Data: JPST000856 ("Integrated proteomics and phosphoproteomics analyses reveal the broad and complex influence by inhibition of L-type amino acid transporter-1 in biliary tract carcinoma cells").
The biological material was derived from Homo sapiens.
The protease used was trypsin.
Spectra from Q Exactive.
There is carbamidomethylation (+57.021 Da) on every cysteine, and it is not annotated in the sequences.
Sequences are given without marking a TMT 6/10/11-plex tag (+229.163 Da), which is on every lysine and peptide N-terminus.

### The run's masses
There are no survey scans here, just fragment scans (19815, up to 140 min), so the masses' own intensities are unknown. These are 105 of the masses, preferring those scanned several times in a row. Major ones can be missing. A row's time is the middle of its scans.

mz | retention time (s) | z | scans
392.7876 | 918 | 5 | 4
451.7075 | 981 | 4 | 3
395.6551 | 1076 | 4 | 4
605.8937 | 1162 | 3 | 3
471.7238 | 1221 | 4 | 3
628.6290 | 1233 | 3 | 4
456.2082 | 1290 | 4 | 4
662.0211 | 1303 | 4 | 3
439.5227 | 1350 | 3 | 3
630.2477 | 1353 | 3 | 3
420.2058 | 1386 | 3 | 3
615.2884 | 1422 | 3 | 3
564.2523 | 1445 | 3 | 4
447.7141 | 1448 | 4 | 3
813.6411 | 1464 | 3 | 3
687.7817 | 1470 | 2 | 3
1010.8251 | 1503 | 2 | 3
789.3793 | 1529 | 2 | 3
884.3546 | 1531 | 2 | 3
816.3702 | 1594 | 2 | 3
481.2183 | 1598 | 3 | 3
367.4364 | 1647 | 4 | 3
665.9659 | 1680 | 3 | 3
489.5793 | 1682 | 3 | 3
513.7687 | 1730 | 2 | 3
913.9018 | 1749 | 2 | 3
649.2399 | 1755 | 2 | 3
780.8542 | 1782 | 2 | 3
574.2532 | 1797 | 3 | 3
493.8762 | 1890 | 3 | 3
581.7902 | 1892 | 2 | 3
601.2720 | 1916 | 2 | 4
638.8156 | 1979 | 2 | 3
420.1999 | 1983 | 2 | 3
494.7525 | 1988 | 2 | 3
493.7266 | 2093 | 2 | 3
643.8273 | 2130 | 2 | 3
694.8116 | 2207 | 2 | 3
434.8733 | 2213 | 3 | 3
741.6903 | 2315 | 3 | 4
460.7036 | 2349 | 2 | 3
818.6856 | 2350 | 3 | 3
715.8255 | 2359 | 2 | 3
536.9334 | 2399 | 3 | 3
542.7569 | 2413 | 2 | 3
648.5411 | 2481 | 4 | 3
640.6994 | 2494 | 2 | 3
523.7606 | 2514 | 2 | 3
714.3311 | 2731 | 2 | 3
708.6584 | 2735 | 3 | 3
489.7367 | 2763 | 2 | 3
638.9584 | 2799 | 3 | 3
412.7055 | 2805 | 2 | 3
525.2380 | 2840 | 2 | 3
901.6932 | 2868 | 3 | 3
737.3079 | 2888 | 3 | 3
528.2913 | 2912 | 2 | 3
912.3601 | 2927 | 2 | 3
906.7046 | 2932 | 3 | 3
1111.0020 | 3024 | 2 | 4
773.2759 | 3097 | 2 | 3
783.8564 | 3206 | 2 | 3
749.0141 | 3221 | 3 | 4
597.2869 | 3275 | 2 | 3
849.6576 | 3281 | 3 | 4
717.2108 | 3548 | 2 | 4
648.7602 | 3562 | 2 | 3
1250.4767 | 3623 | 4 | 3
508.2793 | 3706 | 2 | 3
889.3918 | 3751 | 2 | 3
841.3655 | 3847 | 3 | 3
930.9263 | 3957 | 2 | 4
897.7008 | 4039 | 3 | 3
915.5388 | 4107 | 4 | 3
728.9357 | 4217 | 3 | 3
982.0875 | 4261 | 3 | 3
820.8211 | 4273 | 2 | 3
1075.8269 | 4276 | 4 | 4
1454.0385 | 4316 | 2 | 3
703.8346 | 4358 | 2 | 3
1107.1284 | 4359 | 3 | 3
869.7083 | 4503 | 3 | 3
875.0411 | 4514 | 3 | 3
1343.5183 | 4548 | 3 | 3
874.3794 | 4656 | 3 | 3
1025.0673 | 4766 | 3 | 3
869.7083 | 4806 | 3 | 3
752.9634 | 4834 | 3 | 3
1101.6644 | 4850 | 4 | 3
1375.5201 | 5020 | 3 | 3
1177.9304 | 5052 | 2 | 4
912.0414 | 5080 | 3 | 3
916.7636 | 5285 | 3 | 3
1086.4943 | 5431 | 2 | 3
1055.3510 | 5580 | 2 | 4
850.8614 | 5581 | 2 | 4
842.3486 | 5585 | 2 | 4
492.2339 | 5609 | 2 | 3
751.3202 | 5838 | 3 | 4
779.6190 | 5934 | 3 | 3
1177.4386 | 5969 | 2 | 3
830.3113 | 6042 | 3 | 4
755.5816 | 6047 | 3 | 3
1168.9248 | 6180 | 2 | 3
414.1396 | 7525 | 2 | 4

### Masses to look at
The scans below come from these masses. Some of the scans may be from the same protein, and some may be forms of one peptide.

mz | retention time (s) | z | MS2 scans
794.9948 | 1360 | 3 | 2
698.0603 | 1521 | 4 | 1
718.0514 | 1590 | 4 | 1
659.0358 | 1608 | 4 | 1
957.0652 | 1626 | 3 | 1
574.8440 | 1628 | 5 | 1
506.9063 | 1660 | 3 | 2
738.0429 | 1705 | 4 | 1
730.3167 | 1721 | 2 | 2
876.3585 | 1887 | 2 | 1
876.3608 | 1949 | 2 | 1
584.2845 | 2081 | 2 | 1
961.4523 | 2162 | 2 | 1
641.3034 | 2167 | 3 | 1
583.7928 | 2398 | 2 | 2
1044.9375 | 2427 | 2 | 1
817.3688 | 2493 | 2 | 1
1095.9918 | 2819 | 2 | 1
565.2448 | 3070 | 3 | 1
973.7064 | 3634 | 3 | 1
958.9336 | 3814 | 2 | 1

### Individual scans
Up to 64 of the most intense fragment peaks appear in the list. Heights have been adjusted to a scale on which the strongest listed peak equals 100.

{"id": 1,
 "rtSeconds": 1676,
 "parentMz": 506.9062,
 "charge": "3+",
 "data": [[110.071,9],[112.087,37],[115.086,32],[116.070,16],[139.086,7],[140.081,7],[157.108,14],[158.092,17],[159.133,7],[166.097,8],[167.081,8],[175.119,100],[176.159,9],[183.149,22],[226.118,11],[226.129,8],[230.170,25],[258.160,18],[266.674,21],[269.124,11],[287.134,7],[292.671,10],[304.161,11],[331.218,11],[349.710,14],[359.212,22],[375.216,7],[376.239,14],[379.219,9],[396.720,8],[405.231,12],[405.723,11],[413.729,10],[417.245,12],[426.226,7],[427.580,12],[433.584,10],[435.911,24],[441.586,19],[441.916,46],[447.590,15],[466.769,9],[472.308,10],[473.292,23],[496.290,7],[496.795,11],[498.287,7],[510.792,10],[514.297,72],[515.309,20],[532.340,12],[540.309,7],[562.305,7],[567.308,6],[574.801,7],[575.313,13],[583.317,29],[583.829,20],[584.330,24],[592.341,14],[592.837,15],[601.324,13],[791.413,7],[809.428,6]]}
Possible peptides:
1. ERS[Phospho]RS[Phospho]PIER (0.99)
Source protein: Transcription cofactor vestigial-like protein 4 (VGLL4, Q14135)
Interpreted peaks: 112.087: Imm-R-NH3 | 157.108: y1-H2O | 158.092: y1-NH3 | 175.119: y1 | 230.170: whole tag | 258.160: b2++ | 287.134: y2-NH3 | 292.671: b3-H3PO4++ | 304.161: y2 | 331.218: a1 | 359.212: b1 | 417.245: y3 | 496.290: y4-H2O | 498.287: b2-NH3 | 514.297: y4 | 515.309: b2 | 583.317: y5-H3PO4 | 584.330: b3-H3PO4

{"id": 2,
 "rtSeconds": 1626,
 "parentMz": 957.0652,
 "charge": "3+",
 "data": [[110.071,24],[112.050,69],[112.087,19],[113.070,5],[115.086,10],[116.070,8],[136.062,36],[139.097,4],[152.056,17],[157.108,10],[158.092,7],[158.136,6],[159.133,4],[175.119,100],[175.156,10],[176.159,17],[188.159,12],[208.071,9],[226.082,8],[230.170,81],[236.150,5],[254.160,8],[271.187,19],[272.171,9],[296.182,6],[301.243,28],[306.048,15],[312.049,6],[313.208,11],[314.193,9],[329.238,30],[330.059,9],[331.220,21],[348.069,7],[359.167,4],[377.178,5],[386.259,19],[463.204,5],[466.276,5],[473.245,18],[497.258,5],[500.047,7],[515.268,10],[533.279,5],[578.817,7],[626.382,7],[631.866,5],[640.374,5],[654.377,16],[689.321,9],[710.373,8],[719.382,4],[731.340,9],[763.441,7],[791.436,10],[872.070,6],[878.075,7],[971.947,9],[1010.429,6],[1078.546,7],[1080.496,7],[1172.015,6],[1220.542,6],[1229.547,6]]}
Possible peptides:
1. VGPGNHGTEGS[Phospho]GGERHSDT[Phospho]DSDRR (0.25)
2. VGPGNHGTEGSGGERHS[Phospho]DT[Phospho]DSDRR (0.25)
3. VGPGNHGTEGSGGERHS[Phospho]DTDS[Phospho]DRR (0.15)
4. VGPGNHGTEGS[Phospho]GGERHSDTDS[Phospho]DRR (0.15)
Localization is not certain.
Source protein: Translocation protein SEC62 (SEC62, Q99442), if the peptide is right
Interpreted peaks for the first candidate: 110.071: Imm-H | 112.087: Imm-R-NH3 | 157.108: y1-H2O | 158.092: y1-NH3 | 175.119: y1 | 230.170: whole tag | 301.243: a1 | 313.208: y2-H2O | 314.193: y2-NH3 | 329.238: b1 | 331.220: y2 | 359.167: internal SDR | 386.259: b2 | 463.204: internal PGNHG | 515.268: y4-H2O | 533.279: y4 | 626.382: a5 | 654.377: b5 | 731.340: y6-H3PO4 | 763.441: a6 | 791.436: b6 | 971.947: b18-H3PO4++ | 1078.546: b9

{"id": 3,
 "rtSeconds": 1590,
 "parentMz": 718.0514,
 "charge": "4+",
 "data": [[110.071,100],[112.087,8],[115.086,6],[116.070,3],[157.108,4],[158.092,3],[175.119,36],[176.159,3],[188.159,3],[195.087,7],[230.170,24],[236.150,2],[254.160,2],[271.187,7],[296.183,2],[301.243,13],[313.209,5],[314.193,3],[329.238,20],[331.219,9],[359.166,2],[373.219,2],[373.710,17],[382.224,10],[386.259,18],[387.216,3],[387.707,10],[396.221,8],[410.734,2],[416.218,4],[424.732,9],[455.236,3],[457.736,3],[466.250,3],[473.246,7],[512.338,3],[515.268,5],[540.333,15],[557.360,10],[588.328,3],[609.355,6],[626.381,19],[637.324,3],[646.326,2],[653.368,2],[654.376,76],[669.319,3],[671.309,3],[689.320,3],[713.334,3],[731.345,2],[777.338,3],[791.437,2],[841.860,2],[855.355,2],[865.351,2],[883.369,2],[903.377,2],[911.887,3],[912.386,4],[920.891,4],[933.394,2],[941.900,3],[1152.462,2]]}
Possible peptides:
1. VGPGNHGT[Phospho]EGSGGERHSDTDS[Phospho]DRR (0.60)
2. VGPGNHGTEGS[Phospho]GGERHSDTDS[Phospho]DRR (0.10)
3. VGPGNHGT[Phospho]EGSGGERHSDT[Phospho]DSDRR (0.10)
4. VGPGNHGTEGSGGERHS[Phospho]DTDS[Phospho]DRR (0.05)
Localization is not certain.
Source protein: Translocation protein SEC62 (SEC62, Q99442)
Interpreted peaks for the first candidate: 110.071: Imm-H | 112.087: Imm-R-NH3 | 157.108: y1-H2O | 158.092: y1-NH3 | 175.119: y1 | 195.087: internal HG | 230.170: whole tag | 301.243: a1 | 313.209: y2-H2O | 314.193: y2-NH3 | 329.238: b1 | 331.219: y2 | 386.259: b2 | 387.216: b6-H2O++ | 387.707: b6-NH3++ | 396.221: b6++ | 416.218: b7-NH3++ | 424.732: b7++ | 466.250: b8-H3PO4++ | 512.338: a4 | 515.268: y4-H3PO4 | 540.333: b4 | 626.381: a5 | 654.376: b5 | 731.345: y6-H3PO4 | 791.437: b6 | 933.394: y8-H3PO4

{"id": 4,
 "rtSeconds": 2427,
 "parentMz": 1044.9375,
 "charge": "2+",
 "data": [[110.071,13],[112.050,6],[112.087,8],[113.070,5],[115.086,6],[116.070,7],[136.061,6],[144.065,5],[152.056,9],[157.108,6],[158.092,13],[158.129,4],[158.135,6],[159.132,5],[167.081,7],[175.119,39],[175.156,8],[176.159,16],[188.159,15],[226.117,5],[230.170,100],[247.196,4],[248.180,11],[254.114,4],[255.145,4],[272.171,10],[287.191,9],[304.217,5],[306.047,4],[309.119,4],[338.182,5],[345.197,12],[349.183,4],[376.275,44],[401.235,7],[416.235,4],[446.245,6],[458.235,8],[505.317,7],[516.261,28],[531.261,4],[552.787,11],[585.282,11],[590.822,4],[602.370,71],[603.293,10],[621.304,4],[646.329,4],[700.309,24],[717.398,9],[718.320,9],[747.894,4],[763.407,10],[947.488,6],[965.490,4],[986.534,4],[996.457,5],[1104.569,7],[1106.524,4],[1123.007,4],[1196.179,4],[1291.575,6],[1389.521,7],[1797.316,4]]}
Possible peptides:
1. GNDSDGEGES[Phospho]DDPEK (0.95)
Source protein: Vacuolar protein sorting-associated protein 4B (VPS4B, O75351)
Interpreted peaks: 230.170: whole tag | 287.191: b1 | 376.275: y1 | 401.235: b2 | 505.317: y2 | 516.261: b3 | 585.282: b4-H2O | 602.370: y3 | 603.293: b4 | 700.309: b5-H2O | 717.398: y4 | 718.320: b5 | 1389.521: b12-H3PO4

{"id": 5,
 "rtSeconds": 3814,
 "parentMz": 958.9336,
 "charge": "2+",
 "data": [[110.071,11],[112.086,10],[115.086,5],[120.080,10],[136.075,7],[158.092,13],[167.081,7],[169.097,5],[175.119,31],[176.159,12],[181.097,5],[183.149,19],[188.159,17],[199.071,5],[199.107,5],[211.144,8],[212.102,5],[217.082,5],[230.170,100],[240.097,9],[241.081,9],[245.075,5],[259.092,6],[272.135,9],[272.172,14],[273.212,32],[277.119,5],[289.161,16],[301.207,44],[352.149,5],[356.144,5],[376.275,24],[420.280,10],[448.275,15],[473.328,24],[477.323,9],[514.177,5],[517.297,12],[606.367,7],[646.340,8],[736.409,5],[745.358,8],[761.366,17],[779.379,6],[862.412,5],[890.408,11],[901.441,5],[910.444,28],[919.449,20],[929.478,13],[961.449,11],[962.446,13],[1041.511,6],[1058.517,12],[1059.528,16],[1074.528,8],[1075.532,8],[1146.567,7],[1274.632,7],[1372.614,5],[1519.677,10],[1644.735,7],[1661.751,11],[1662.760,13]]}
Possible peptides:
1. AFS[Phospho]EDEALAQQENR (0.99)
Source protein: Rho GTPase-activating protein 39 (ARHGAP39, Q9C0H5)
Interpreted peaks: 112.086: Imm-R-NH3 | 120.080: Imm-F | 158.092: y1-NH3 | 175.119: y1 | 230.170: whole tag | 272.135: y2-NH3 | 273.212: a1 | 289.161: y2 | 301.207: b1 | 420.280: a2 | 448.275: b2 | 517.297: b3-H3PO4 | 646.340: b4-H3PO4 | 745.358: y6 | 761.366: b5-H3PO4 | 890.408: b6-H3PO4 | 929.478: y8 | 961.449: b7-H3PO4 | 962.446: b7-H3PO4 isotope | 1058.517: y9 | 1059.528: y9 isotope | 1074.528: b8-H3PO4 | 1075.532: b8-H3PO4 isotope

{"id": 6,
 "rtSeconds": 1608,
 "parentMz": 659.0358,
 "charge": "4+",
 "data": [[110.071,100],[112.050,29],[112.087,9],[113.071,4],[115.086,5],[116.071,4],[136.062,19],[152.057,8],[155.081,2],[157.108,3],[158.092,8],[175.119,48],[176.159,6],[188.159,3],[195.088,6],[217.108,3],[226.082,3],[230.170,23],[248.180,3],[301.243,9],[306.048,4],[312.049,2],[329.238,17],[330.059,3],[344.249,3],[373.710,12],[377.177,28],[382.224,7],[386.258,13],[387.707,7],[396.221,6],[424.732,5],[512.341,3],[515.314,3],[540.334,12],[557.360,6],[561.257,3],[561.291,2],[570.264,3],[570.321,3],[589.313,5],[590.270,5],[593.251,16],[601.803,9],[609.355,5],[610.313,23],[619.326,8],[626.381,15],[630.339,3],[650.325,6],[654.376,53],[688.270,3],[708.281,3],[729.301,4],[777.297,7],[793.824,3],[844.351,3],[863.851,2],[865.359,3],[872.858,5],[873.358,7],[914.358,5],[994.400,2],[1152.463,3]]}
Possible peptides:
1. VGPGNHGTEGSGGERHS[Phospho]DTDSDR (0.95)
Source protein: Translocation protein SEC62 (SEC62, Q99442)
Interpreted peaks: 110.071: Imm-H | 112.087: Imm-R-NH3 | 155.081: internal GP | 157.108: y1-H2O | 158.092: y1-NH3 | 175.119: y1 | 195.088: internal HG | 230.170: whole tag | 301.243: a1 | 329.238: b1 | 377.177: y3 | 386.258: b2 | 387.707: b6-NH3++ | 396.221: b6++ | 424.732: b7++ | 512.341: a4 | 540.334: b4 | 593.251: y5 | 626.381: a5 | 654.376: b5 | 708.281: y6 | 729.301: y14-H3PO4++ | 777.297: y7-H3PO4 | 793.824: y15-H3PO4++ | 844.351: y16-H3PO4++ | 872.858: y17-H3PO4++ | 873.358: y17-H3PO4++ isotope | 914.358: y8-H3PO4

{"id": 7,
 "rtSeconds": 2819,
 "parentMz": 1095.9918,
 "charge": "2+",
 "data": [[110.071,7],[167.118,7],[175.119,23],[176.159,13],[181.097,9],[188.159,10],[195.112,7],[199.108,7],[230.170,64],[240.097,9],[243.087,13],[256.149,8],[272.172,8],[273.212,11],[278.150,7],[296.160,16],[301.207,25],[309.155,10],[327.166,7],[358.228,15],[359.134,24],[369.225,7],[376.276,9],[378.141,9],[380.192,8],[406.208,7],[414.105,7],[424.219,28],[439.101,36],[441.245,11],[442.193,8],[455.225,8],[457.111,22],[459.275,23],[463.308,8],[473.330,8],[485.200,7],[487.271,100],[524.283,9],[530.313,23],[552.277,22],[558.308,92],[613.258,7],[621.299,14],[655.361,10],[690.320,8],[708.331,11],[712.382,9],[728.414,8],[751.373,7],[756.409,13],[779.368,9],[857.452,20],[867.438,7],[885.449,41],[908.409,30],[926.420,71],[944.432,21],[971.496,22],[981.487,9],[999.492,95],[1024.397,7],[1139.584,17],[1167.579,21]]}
Possible peptides:
1. AGEAPTENPAPPTQQS[Phospho]SAE (0.50)
2. AGEAPTENPAPPTQQSS[Phospho]AE (0.35)
3. AGEAPTENPAPPT[Phospho]QQSSAE (0.15)
Localization is not certain.
Source protein: Y-box-binding protein 3 (YBX3, P16989)
Interpreted peaks for the first candidate: 167.118: internal PP-CO | 181.097: internal PT-H2O | 195.112: internal PP | 199.108: internal PT | 230.170: whole tag | 273.212: a1 | 278.150: internal PPT-H2O | 296.160: internal PPT | 301.207: b1 | 309.155: internal PTQ-H2O | 327.166: internal PTQ | 358.228: b2 | 380.192: internal NPAP | 424.219: internal PPTQ | 442.193: internal PTEN | 455.225: internal PTQQ | 459.275: a3 | 487.271: b3 | 530.313: a4 | 552.277: internal PPTQQ | 558.308: b4 | 655.361: b5 | 728.414: a6 | 756.409: b6 | 857.452: a7 | 867.438: b7-H2O | 885.449: b7 | 926.420: y9-H3PO4 | 971.496: a8 | 981.487: b8-H2O | 999.492: b8 | 1024.397: y9 | 1139.584: a10 | 1167.579: b10

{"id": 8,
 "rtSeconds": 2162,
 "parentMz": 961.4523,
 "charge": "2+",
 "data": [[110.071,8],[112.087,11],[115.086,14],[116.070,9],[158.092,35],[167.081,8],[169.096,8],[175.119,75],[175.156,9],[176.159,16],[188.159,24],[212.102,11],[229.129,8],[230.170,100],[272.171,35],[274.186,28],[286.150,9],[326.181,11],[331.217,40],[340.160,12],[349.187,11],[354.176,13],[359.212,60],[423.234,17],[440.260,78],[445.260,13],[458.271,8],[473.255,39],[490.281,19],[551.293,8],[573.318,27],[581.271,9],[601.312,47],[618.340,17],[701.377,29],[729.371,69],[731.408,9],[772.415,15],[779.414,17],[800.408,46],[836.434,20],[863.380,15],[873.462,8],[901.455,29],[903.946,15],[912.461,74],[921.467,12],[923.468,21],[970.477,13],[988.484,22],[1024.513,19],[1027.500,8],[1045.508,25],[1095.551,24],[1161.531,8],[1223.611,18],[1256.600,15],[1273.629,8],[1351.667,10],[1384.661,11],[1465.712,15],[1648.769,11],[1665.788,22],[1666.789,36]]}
Possible peptides:
1. ENQQATSGPNQPS[Phospho]VR (0.99)
Source protein: Y-box-binding protein 3 (YBX3, P16989)
Interpreted peaks: 112.087: Imm-R-NH3 | 158.092: y1-NH3 | 175.119: y1 | 212.102: internal PN | 230.170: whole tag | 274.186: y2 | 331.217: a1 | 340.160: internal PNQ | 359.212: b1 | 440.260: y4-H3PO4 | 445.260: a2 | 473.255: b2 | 573.318: a3 | 601.312: b3 | 701.377: a4 | 729.371: b4 | 772.415: a5 | 779.414: y7-H3PO4 | 800.408: b5 | 836.434: y8-H3PO4 | 873.462: a6 | 901.455: b6 | 912.461: p-H3PO4++ | 923.468: y9-H3PO4 | 970.477: b7-H2O | 988.484: b7 | 1024.513: y10-H3PO4 | 1027.500: b8-H2O | 1045.508: b8 | 1095.551: y11-H3PO4 | 1223.611: y12-H3PO4 | 1256.600: b10 | 1351.667: y13-H3PO4 | 1384.661: b11 | 1465.712: y14-H3PO4

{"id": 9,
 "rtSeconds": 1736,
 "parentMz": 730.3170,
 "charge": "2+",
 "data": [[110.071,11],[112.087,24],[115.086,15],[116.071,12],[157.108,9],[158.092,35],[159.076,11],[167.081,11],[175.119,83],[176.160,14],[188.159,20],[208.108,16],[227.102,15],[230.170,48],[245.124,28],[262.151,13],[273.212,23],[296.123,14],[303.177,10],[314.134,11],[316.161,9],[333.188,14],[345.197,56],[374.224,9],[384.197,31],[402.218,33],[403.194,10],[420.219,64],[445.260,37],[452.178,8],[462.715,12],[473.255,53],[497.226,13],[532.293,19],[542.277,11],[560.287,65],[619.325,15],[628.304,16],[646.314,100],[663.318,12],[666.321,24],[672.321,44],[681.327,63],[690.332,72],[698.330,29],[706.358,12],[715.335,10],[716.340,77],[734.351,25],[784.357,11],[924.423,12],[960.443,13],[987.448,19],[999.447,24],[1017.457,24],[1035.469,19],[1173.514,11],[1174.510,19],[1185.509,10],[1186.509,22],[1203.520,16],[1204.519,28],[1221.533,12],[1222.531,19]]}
Possible peptides:
1. DGASSS[Phospho]PESASR (0.95)
Source protein: Transcription cofactor vestigial-like protein 4 (VGLL4, Q14135)
Interpreted peaks: 112.087: Imm-R-NH3 | 157.108: y1-H2O | 158.092: y1-NH3 | 159.076: internal AS | 175.119: y1 | 227.102: internal PE | 230.170: whole tag | 245.124: y2-NH3 | 262.151: y2 | 296.123: internal PES-H2O | 314.134: internal PES | 316.161: y3-NH3 | 333.188: y3 | 345.197: b1 | 374.224: a2 | 402.218: b2 | 403.194: y4-NH3 | 420.219: y4 | 445.260: a3 | 473.255: b3 | 532.293: a4 | 542.277: b4-H2O | 560.287: b4 | 628.304: y6-H2O | 646.314: y6 | 681.327: p-H3PO4++ | 715.335: y7-H3PO4 | 716.340: b6-H3PO4 | 960.443: y10-H3PO4 | 1017.457: y11-H3PO4

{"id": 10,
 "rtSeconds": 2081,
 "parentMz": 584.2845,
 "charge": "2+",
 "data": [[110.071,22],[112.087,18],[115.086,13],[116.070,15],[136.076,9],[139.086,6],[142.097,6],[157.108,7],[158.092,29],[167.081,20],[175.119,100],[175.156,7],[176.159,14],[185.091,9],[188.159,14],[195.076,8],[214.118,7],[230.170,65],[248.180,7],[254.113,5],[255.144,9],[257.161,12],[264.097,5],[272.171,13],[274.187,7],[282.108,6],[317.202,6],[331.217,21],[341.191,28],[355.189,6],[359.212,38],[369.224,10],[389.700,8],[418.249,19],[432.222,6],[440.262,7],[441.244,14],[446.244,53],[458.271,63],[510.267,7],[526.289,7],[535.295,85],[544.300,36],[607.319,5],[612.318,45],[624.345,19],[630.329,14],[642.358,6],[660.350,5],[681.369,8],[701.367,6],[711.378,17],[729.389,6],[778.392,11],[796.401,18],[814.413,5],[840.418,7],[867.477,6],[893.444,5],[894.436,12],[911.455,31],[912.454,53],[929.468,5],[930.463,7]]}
Possible peptides:
1. ESPS[Phospho]PSVR (0.85)
Source protein: Coiled-coil and C2 domain-containing protein 1B (CC2D1B, Q5T0F9)
Interpreted peaks: 112.087: Imm-R-NH3 | 157.108: y1-H2O | 158.092: y1-NH3 | 167.081: internal SP-H2O | 175.119: y1 | 185.091: internal SP | 230.170: whole tag | 257.161: y2-NH3 | 274.187: y2 | 331.217: a1 | 359.212: b1 | 418.249: a2 | 440.262: y4-H2O | 441.244: y4-NH3 | 446.244: b2 | 458.271: y4 | 535.295: p-H3PO4++ | 612.318: b4-H3PO4 | 624.345: y6-H3PO4 | 711.378: y7-H3PO4 | 796.401: b6-H3PO4

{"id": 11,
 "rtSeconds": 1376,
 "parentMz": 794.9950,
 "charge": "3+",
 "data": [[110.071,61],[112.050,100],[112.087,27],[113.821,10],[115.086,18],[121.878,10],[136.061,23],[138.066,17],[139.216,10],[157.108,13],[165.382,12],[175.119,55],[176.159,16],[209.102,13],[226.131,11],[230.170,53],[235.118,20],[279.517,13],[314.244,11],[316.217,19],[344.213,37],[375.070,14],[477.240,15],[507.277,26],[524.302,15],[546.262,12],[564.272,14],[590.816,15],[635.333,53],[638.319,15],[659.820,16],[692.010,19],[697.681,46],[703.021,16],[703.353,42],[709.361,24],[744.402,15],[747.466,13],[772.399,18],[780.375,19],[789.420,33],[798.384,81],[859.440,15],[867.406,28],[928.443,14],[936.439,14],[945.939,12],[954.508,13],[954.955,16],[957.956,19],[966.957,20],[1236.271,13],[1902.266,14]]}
Possible peptides:
1. NYQHS[Phospho]RS[Phospho]RS[Phospho]PHSSQSR (0.95)
Source protein: Msx2-interacting protein (SPEN, Q96T58)
Interpreted peaks: 110.071: Imm-H | 112.087: Imm-R-NH3 | 157.108: y1-H2O | 175.119: y1 | 230.170: whole tag | 316.217: a1 | 344.213: b1 | 477.240: y4 | 507.277: b2 | 546.262: y5-H2O | 564.272: y5 | 635.333: b3 | 744.402: a4 | 772.399: b4 | 780.375: y7-H2O | 798.384: y7 | 867.406: y8-H3PO4

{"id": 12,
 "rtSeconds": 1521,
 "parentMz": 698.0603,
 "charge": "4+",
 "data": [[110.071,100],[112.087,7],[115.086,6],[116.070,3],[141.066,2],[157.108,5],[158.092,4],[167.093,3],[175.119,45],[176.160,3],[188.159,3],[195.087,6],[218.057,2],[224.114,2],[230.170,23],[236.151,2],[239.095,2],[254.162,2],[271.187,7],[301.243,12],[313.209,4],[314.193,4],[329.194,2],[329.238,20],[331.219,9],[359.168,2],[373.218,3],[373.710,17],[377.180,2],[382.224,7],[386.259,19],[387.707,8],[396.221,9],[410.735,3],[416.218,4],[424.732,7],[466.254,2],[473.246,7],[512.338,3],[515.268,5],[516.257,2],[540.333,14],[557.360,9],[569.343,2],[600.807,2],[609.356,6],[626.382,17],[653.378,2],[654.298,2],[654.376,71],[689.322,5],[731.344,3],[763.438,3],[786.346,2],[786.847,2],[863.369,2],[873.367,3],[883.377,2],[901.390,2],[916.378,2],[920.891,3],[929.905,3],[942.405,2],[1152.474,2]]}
Possible peptides:
1. VGPGNHGTEGSGGERHSDTDS[Phospho]DRR (0.30)
2. VGPGNHGTEGSGGERHSDT[Phospho]DSDRR (0.25)
3. VGPGNHGT[Phospho]EGSGGERHSDTDSDRR (0.15)
4. VGPGNHGTEGSGGERHS[Phospho]DTDSDRR (0.10)
Localization is not certain.
Source protein: Translocation protein SEC62 (SEC62, Q99442), if the peptide is right
Interpreted peaks for the first candidate: 110.071: Imm-H | 112.087: Imm-R-NH3 | 157.108: y1-H2O | 158.092: y1-NH3 | 167.093: internal HG-CO | 175.119: y1 | 195.087: internal HG | 230.170: whole tag | 301.243: a1 | 313.209: y2-H2O | 314.193: y2-NH3 | 329.238: b1 | 331.219: y2 | 386.259: b2 | 387.707: b6-NH3++ | 396.221: b6++ | 416.218: b7-NH3++ | 424.732: b7++ | 466.254: b8-H2O++ | 512.338: a4 | 515.268: y4-H3PO4 | 540.333: b4 | 626.382: a5 | 654.376: b5 | 731.344: y6-H3PO4

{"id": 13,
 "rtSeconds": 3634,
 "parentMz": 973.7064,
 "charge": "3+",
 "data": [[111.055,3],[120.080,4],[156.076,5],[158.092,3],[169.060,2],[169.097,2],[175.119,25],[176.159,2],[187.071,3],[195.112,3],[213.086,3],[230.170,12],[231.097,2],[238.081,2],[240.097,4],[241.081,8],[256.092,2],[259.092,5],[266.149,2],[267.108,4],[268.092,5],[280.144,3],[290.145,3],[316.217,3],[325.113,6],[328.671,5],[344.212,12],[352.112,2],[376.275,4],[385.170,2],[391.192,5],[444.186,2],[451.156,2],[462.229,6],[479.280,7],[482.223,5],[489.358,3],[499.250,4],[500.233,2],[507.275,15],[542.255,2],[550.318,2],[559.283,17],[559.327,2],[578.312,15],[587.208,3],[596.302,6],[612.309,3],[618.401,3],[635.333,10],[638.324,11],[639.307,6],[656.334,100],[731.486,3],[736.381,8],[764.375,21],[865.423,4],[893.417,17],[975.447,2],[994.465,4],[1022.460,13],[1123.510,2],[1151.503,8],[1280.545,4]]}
Possible peptides:
1. NYAGEEEEEGSGS[Phospho]S[Phospho]EGFDPPATDR (0.35)
2. NYAGEEEEEGS[Phospho]GSS[Phospho]EGFDPPATDR (0.35)
3. NYAGEEEEEGS[Phospho]GS[Phospho]SEGFDPPATDR (0.30)
Localization is not certain.
Source protein: Y-box-binding protein 3 (YBX3, P16989)
Interpreted peaks for the first candidate: 120.080: Imm-F | 158.092: y1-NH3 | 169.060: internal GE-H2O | 169.097: internal PA | 175.119: y1 | 187.071: internal GE | 195.112: internal PP | 213.086: internal DP | 230.170: whole tag | 231.097: internal EE-CO | 241.081: internal EE-H2O | 259.092: internal EE | 266.149: internal PPA | 280.144: y5++ | 290.145: y2 | 316.217: a1 | 328.671: y6++ | 344.212: b1 | 385.170: internal PATD | 391.192: y3 | 462.229: y4 | 479.280: a2 | 482.223: internal PPATD | 507.275: b2 | 542.255: y5-NH3 | 550.318: a3 | 559.283: y5 | 578.312: b3 | 635.333: b4 | 638.324: y6-H2O | 639.307: y6-NH3 | 656.334: y6 | 736.381: a5 | 764.375: b5 | 865.423: a6 | 893.417: b6 | 975.447: y9 | 994.465: a7 | 1022.460: b7 | 1123.510: a8 | 1151.503: b8 | 1280.545: b9

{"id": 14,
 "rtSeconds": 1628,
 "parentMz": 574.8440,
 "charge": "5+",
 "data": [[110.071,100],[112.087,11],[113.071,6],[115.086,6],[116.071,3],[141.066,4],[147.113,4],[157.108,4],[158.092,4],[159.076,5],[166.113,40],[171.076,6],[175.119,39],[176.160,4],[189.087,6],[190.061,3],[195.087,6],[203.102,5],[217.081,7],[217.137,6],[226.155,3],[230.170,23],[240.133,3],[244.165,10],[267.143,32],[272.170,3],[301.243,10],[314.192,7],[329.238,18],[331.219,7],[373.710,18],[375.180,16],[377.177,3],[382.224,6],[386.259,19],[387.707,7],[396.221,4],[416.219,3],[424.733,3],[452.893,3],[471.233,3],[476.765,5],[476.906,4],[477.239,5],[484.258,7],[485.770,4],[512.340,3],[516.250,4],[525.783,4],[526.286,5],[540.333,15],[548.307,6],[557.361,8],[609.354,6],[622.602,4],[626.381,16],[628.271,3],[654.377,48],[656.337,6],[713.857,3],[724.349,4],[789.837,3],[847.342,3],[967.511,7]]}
Possible peptides:
1. VGPGNHGTEGS[Phospho]GGERHS[Phospho]DTDSDRR with an M+1 precursor (0.40)
2. VGPGNHGT[Phospho]EGSGGERHS[Phospho]DTDSDRR with an M+1 precursor (0.25)
3. VGPGNHGT[Phospho]EGS[Phospho]GGERHSDTDSDRR with an M+1 precursor (0.15)
Localization is not certain.
Source protein: Translocation protein SEC62 (SEC62, Q99442)
Interpreted peaks for the first candidate: 110.071: Imm-H | 112.087: Imm-R-NH3 | 141.066: internal GT-H2O | 157.108: y1-H2O | 158.092: y1-NH3 | 159.076: internal GT | 166.113: y2++ | 175.119: y1 | 189.087: internal DT-CO | 195.087: internal HG | 217.081: internal DT | 230.170: whole tag | 267.143: y4++ | 301.243: a1 | 314.192: y2-NH3 | 329.238: b1 | 331.219: y2 | 375.180: y6++ | 386.259: b2 | 387.707: b6-NH3++ | 396.221: b6++ | 416.219: b7-NH3++ | 424.733: b7++ | 512.340: a4 | 516.250: y4-NH3 | 540.333: b4 | 626.381: a5 | 654.377: b5

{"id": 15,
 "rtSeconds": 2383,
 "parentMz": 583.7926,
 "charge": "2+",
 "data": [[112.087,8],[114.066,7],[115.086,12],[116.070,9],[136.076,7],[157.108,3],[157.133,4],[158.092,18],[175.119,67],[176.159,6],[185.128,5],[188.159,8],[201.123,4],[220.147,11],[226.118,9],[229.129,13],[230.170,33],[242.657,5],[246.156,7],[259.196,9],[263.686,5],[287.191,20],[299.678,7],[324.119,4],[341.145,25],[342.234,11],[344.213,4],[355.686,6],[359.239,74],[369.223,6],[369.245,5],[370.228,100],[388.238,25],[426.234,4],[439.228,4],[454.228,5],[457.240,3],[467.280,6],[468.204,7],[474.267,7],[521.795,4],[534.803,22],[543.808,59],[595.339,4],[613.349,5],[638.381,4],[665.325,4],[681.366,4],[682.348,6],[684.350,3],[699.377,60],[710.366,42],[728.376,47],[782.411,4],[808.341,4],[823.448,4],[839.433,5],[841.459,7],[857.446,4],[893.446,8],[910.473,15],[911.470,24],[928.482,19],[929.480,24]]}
Possible peptides:
1. GT[Phospho]PQDLAR (0.99)
Source protein: Talin-1 (TLN1, Q9Y490)
Interpreted peaks: 112.087: Imm-R-NH3 | 157.108: y1-H2O | 157.133: internal LA-CO | 158.092: y1-NH3 | 175.119: y1 | 185.128: internal LA | 226.118: internal PQ | 229.129: y2-NH3 | 230.170: whole tag | 246.156: y2 | 259.196: a1 | 287.191: b1 | 341.145: internal PQD | 359.239: y3 | 370.228: b2-H3PO4 | 454.228: internal PQDL | 457.240: y4-NH3 | 467.280: b3-H3PO4 | 468.204: b2 | 474.267: y4 | 534.803: p-H3PO4++ | 595.339: b4-H3PO4 | 681.366: y6-H2O | 682.348: y6-NH3 | 699.377: y6 | 710.366: b5-H3PO4 | 782.411: y7-H3PO4 | 808.341: b5 | 823.448: b6-H3PO4

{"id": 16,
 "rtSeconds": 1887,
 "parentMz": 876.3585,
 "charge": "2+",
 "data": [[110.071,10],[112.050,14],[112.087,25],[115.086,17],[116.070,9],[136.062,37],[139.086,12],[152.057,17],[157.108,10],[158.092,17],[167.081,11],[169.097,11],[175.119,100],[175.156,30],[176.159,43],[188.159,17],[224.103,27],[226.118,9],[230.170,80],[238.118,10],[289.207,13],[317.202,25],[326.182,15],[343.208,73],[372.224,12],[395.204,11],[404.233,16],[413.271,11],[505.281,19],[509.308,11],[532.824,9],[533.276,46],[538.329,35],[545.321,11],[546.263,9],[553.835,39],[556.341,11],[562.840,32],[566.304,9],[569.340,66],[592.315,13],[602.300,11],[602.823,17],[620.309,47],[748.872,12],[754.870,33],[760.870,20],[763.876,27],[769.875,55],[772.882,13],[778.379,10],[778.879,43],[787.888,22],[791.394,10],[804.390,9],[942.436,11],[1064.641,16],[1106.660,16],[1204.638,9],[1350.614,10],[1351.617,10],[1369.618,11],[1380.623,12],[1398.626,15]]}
Possible peptides:
1. SSESPSSS[Phospho]PSS[Phospho]PAR (0.55)
2. SSESPSS[Phospho]SPSS[Phospho]PAR (0.15)
3. SSESPSSS[Phospho]PS[Phospho]SPAR (0.10)
4. SSESPSS[Phospho]S[Phospho]PSSPAR (0.10)
Localization is not certain.
Source protein: Protein DOP1B (DOP1B, Q9Y3R5)
Interpreted peaks for the first candidate: 112.087: Imm-R-NH3 | 157.108: y1-H2O | 158.092: y1-NH3 | 175.119: y1 | 230.170: whole tag | 289.207: a1 | 317.202: b1 | 326.182: y3-NH3 | 343.208: y3 | 404.233: b2 | 505.281: a3 | 533.276: b3 | 592.315: a4 | 602.300: b4-H2O | 620.309: b4 | 804.390: b6

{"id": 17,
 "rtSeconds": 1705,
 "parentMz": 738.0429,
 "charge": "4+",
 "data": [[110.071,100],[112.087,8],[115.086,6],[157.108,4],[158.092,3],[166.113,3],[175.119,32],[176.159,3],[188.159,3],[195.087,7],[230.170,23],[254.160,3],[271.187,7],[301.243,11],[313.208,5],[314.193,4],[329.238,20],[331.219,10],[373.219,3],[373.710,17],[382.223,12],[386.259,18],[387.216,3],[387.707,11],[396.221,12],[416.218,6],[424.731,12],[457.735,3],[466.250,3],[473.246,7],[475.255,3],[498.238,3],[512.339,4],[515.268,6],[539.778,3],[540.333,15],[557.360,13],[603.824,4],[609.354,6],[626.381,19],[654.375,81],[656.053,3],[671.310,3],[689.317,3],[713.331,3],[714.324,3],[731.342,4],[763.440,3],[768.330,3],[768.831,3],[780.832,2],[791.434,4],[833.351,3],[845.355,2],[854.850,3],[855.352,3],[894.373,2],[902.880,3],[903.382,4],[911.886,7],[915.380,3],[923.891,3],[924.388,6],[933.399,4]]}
Possible peptides:
1. VGPGNHGT[Phospho]EGS[Phospho]GGERHSDTDS[Phospho]DRR (0.35)
2. VGPGNHGTEGS[Phospho]GGERHS[Phospho]DTDS[Phospho]DRR (0.35)
3. VGPGNHGT[Phospho]EGSGGERHS[Phospho]DTDS[Phospho]DRR (0.10)
Localization is not certain.
Source protein: Translocation protein SEC62 (SEC62, Q99442), if the peptide is right
Interpreted peaks for the first candidate: 110.071: Imm-H | 112.087: Imm-R-NH3 | 157.108: y1-H2O | 158.092: y1-NH3 | 166.113: y2++ | 175.119: y1 | 195.087: internal HG | 230.170: whole tag | 301.243: a1 | 313.208: y2-H2O | 314.193: y2-NH3 | 329.238: b1 | 331.219: y2 | 386.259: b2 | 387.216: b6-H2O++ | 387.707: b6-NH3++ | 396.221: b6++ | 416.218: b7-NH3++ | 424.731: b7++ | 466.250: b8-H3PO4++ | 512.339: a4 | 515.268: y4-H3PO4 | 540.333: b4 | 626.381: a5 | 654.375: b5 | 731.342: y6-H3PO4 | 763.440: a6 | 791.434: b6 | 933.399: y8-H3PO4

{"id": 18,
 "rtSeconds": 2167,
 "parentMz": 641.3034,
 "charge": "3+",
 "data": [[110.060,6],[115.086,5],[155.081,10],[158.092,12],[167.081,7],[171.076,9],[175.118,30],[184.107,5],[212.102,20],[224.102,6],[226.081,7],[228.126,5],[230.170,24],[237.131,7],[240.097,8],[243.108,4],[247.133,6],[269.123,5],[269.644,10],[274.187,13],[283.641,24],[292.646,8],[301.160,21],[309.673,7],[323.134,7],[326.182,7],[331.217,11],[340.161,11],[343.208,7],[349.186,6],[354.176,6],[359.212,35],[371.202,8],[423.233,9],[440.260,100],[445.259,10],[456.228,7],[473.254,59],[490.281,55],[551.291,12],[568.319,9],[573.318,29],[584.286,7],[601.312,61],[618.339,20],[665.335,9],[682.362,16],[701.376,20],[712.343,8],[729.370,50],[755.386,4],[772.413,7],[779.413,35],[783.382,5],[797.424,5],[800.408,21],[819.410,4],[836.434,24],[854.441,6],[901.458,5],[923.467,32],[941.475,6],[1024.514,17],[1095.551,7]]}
The same neutral mass as scan 8, in a different charge state and at about the same time. Shared peaks include that scan's b1, b2, b3, b4, b5, b6, y1 and y2.
Possible peptides:
1. ENQQATSGPNQPS[Phospho]VR (0.99)
Source protein: Y-box-binding protein 3 (YBX3, P16989)
Interpreted peaks: 155.081: internal GP | 158.092: y1-NH3 | 175.118: y1 | 184.107: internal PN-CO | 212.102: internal PN | 230.170: whole tag | 243.108: internal NQ | 269.123: internal GPN | 274.187: y2 | 331.217: a1 | 340.161: internal PNQ | 343.208: y3-H3PO4 | 359.212: b1 | 440.260: y4-H3PO4 | 445.259: a2 | 456.228: b2-NH3 | 473.254: b2 | 568.319: y5-H3PO4 | 573.318: a3 | 584.286: b3-NH3 | 601.312: b3 | 682.362: y6-H3PO4 | 701.376: a4 | 712.343: b4-NH3 | 729.370: b4 | 772.413: a5 | 779.413: y7-H3PO4 | 783.382: b5-NH3 | 800.408: b5 | 836.434: y8-H3PO4 | 901.458: b6 | 923.467: y9-H3PO4 | 1024.514: y10-H3PO4 | 1095.551: y11-H3PO4

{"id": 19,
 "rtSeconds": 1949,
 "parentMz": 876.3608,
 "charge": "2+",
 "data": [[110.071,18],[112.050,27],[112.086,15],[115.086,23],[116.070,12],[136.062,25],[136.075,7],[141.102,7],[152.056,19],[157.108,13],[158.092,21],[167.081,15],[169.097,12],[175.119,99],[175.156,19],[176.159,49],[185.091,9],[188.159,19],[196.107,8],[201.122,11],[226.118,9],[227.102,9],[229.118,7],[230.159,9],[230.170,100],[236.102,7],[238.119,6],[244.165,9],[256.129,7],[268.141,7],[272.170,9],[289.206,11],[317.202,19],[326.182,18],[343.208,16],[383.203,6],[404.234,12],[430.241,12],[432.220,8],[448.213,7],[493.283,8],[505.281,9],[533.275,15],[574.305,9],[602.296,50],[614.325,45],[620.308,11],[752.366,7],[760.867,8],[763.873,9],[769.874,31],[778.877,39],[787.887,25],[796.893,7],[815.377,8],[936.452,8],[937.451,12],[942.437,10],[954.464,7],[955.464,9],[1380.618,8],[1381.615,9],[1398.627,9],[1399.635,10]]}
Possible peptides:
1. SSES[Phospho]PSSS[Phospho]PSSPAR (0.65)
2. SSES[Phospho]PS[Phospho]SSPSSPAR (0.10)
3. SSES[Phospho]PSS[Phospho]SPSSPAR (0.10)
4. SSESPS[Phospho]SS[Phospho]PSSPAR (0.05)
Localization is not certain.
Source protein: Protein DOP1B (DOP1B, Q9Y3R5)
Interpreted peaks for the first candidate: 112.086: Imm-R-NH3 | 157.108: y1-H2O | 158.092: y1-NH3 | 175.119: y1 | 230.170: whole tag | 238.119: internal SPA-H2O | 256.129: internal SPA | 289.206: a1 | 317.202: b1 | 326.182: y3-NH3 | 343.208: y3 | 404.234: b2 | 430.241: y4 | 505.281: a3 | 533.275: b3 | 602.296: b4-H3PO4 | 614.325: y6 | 954.464: y10-H3PO4

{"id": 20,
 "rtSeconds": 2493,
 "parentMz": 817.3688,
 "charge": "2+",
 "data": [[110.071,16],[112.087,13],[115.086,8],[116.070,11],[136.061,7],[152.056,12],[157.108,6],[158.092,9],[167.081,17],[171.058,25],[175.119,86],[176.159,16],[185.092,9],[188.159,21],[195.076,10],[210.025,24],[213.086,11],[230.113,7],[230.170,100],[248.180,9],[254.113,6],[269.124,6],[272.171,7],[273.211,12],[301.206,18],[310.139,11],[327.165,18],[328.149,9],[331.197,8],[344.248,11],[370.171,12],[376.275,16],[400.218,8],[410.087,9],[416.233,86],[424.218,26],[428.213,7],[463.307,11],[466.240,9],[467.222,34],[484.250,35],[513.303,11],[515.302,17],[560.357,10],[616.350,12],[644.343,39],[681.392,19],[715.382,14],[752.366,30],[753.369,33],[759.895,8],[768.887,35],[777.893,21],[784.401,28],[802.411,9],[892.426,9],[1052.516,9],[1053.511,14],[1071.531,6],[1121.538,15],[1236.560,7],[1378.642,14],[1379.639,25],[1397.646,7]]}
Possible peptides:
1. ADVEAS[Phospho]PGNPPDR (0.90)
Source protein: Transmembrane protein 51 (TMEM51, Q9NW97)
Interpreted peaks: 112.087: Imm-R-NH3 | 157.108: y1-H2O | 158.092: y1-NH3 | 175.119: y1 | 230.170: whole tag | 269.124: internal PGN | 273.211: a1 | 301.206: b1 | 310.139: internal PPD | 370.171: y3-NH3 | 416.233: b2 | 466.240: y4-H2O | 467.222: y4-NH3 | 484.250: y4 | 515.302: b3 | 616.350: a4 | 644.343: b4 | 715.382: b5 | 752.366: y7 | 784.401: b6-H3PO4 | 892.426: y9-H3PO4 | 1052.516: b9-H3PO4

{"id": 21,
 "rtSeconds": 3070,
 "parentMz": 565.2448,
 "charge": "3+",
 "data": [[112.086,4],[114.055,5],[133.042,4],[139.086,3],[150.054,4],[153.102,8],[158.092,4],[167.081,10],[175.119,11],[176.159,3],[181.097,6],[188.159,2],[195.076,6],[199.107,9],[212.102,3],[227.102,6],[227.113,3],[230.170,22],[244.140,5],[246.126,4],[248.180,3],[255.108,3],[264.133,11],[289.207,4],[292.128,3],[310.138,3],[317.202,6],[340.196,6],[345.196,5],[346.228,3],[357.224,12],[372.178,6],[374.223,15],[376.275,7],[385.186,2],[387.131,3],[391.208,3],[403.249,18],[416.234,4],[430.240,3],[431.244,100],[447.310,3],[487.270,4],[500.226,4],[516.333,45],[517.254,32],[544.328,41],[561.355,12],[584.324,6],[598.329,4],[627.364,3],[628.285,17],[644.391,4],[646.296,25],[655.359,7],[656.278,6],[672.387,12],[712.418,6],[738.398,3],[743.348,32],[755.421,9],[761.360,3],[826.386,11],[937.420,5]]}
Possible peptides:
1. SGGLQT[Phospho]PECLS[Phospho]R (0.99)
Source protein: Forkhead box protein K1 (FOXK1, P85037)
Interpreted peaks: 112.086: Imm-R-NH3 | 133.042: Imm-C(cam) | 158.092: y1-NH3 | 175.119: y1 | 199.107: internal PE-CO | 227.102: internal PE | 230.170: whole tag | 244.140: y2-H3PO4 | 289.207: a1 | 317.202: b1 | 346.228: a2 | 357.224: y3-H3PO4 | 372.178: y6-H3PO4++ | 374.223: b2 | 387.131: internal PEC | 403.249: a3 | 431.244: b3 | 516.333: a4 | 517.254: y4-H3PO4 | 544.328: b4 | 644.391: a5 | 646.296: y5-H3PO4 | 655.359: b5-NH3 | 672.387: b5 | 743.348: y6-H3PO4 | 755.421: b6-H3PO4

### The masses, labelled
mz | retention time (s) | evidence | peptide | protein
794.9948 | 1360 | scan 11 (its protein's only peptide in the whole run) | NYQHS[Phospho]RS[Phospho]RS[Phospho]PHSSQSR | SPEN (rests on one peptide)
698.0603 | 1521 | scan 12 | VGPGNHGTEGSGGERHSDTDS[Phospho]DRR (only a guess) | SEC62, if the peptide is right
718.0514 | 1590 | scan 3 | VGPGNHGT[Phospho]EGSGGERHSDTDS[Phospho]DRR (site uncertain) | SEC62
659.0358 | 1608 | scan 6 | VGPGNHGTEGSGGERHS[Phospho]DTDSDR | SEC62
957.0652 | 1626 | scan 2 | VGPGNHGTEGS[Phospho]GGERHSDT[Phospho]DSDRR (only a guess) | SEC62, if the peptide is right
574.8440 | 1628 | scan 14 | VGPGNHGTEGS[Phospho]GGERHS[Phospho]DTDSDRR with an M+1 precursor (site uncertain) | SEC62
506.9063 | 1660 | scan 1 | ERS[Phospho]RS[Phospho]PIER | VGLL4
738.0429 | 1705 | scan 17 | VGPGNHGT[Phospho]EGS[Phospho]GGERHSDTDS[Phospho]DRR (only a guess) | SEC62, if the peptide is right
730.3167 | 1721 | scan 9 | DGASSS[Phospho]PESASR | VGLL4
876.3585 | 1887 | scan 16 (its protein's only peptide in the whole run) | SSESPSSS[Phospho]PSS[Phospho]PAR (site uncertain) | DOP1B (rests on one peptide)
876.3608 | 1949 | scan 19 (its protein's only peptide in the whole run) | SSES[Phospho]PSSS[Phospho]PSSPAR (site uncertain) | DOP1B (rests on one peptide)
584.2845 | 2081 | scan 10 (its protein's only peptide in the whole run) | ESPS[Phospho]PSVR | CC2D1B (rests on one peptide)
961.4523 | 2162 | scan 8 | ENQQATSGPNQPS[Phospho]VR | YBX3
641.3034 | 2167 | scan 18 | ENQQATSGPNQPS[Phospho]VR | YBX3
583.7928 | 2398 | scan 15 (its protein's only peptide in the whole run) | GT[Phospho]PQDLAR | TLN1 (rests on one peptide)
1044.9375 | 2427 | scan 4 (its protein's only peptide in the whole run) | GNDSDGEGES[Phospho]DDPEK | VPS4B (rests on one peptide)
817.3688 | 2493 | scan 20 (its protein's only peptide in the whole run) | ADVEAS[Phospho]PGNPPDR | TMEM51 (rests on one peptide)
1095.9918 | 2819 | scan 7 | AGEAPTENPAPPTQQS[Phospho]SAE (site uncertain) | YBX3
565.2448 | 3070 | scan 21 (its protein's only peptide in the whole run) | SGGLQT[Phospho]PECLS[Phospho]R | FOXK1 (rests on one peptide)
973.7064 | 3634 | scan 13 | NYAGEEEEEGSGS[Phospho]S[Phospho]EGFDPPATDR (site uncertain) | YBX3
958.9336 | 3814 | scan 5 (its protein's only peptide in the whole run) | AFS[Phospho]EDEALAQQENR | ARHGAP39 (rests on one peptide)

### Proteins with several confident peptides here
- Scans 1 and 9: 2 peptides of Transcription cofactor vestigial-like protein 4 (VGLL4, Q14135). These scans cover residues 99-107 and 257-268 of its 290 residues.
- Scans 3, 6 and 14: 2 peptides of Translocation protein SEC62 (SEC62, Q99442). These scans cover residues 325-348 of its 399 residues. Scans 2, 12 and 17 may belong here too.
- Scans 7, 8, 13 and 18: 3 peptides of Y-box-binding protein 3 (YBX3, P16989). These scans cover residues 191-214, 312-326 and 354-372 of its 372 residues.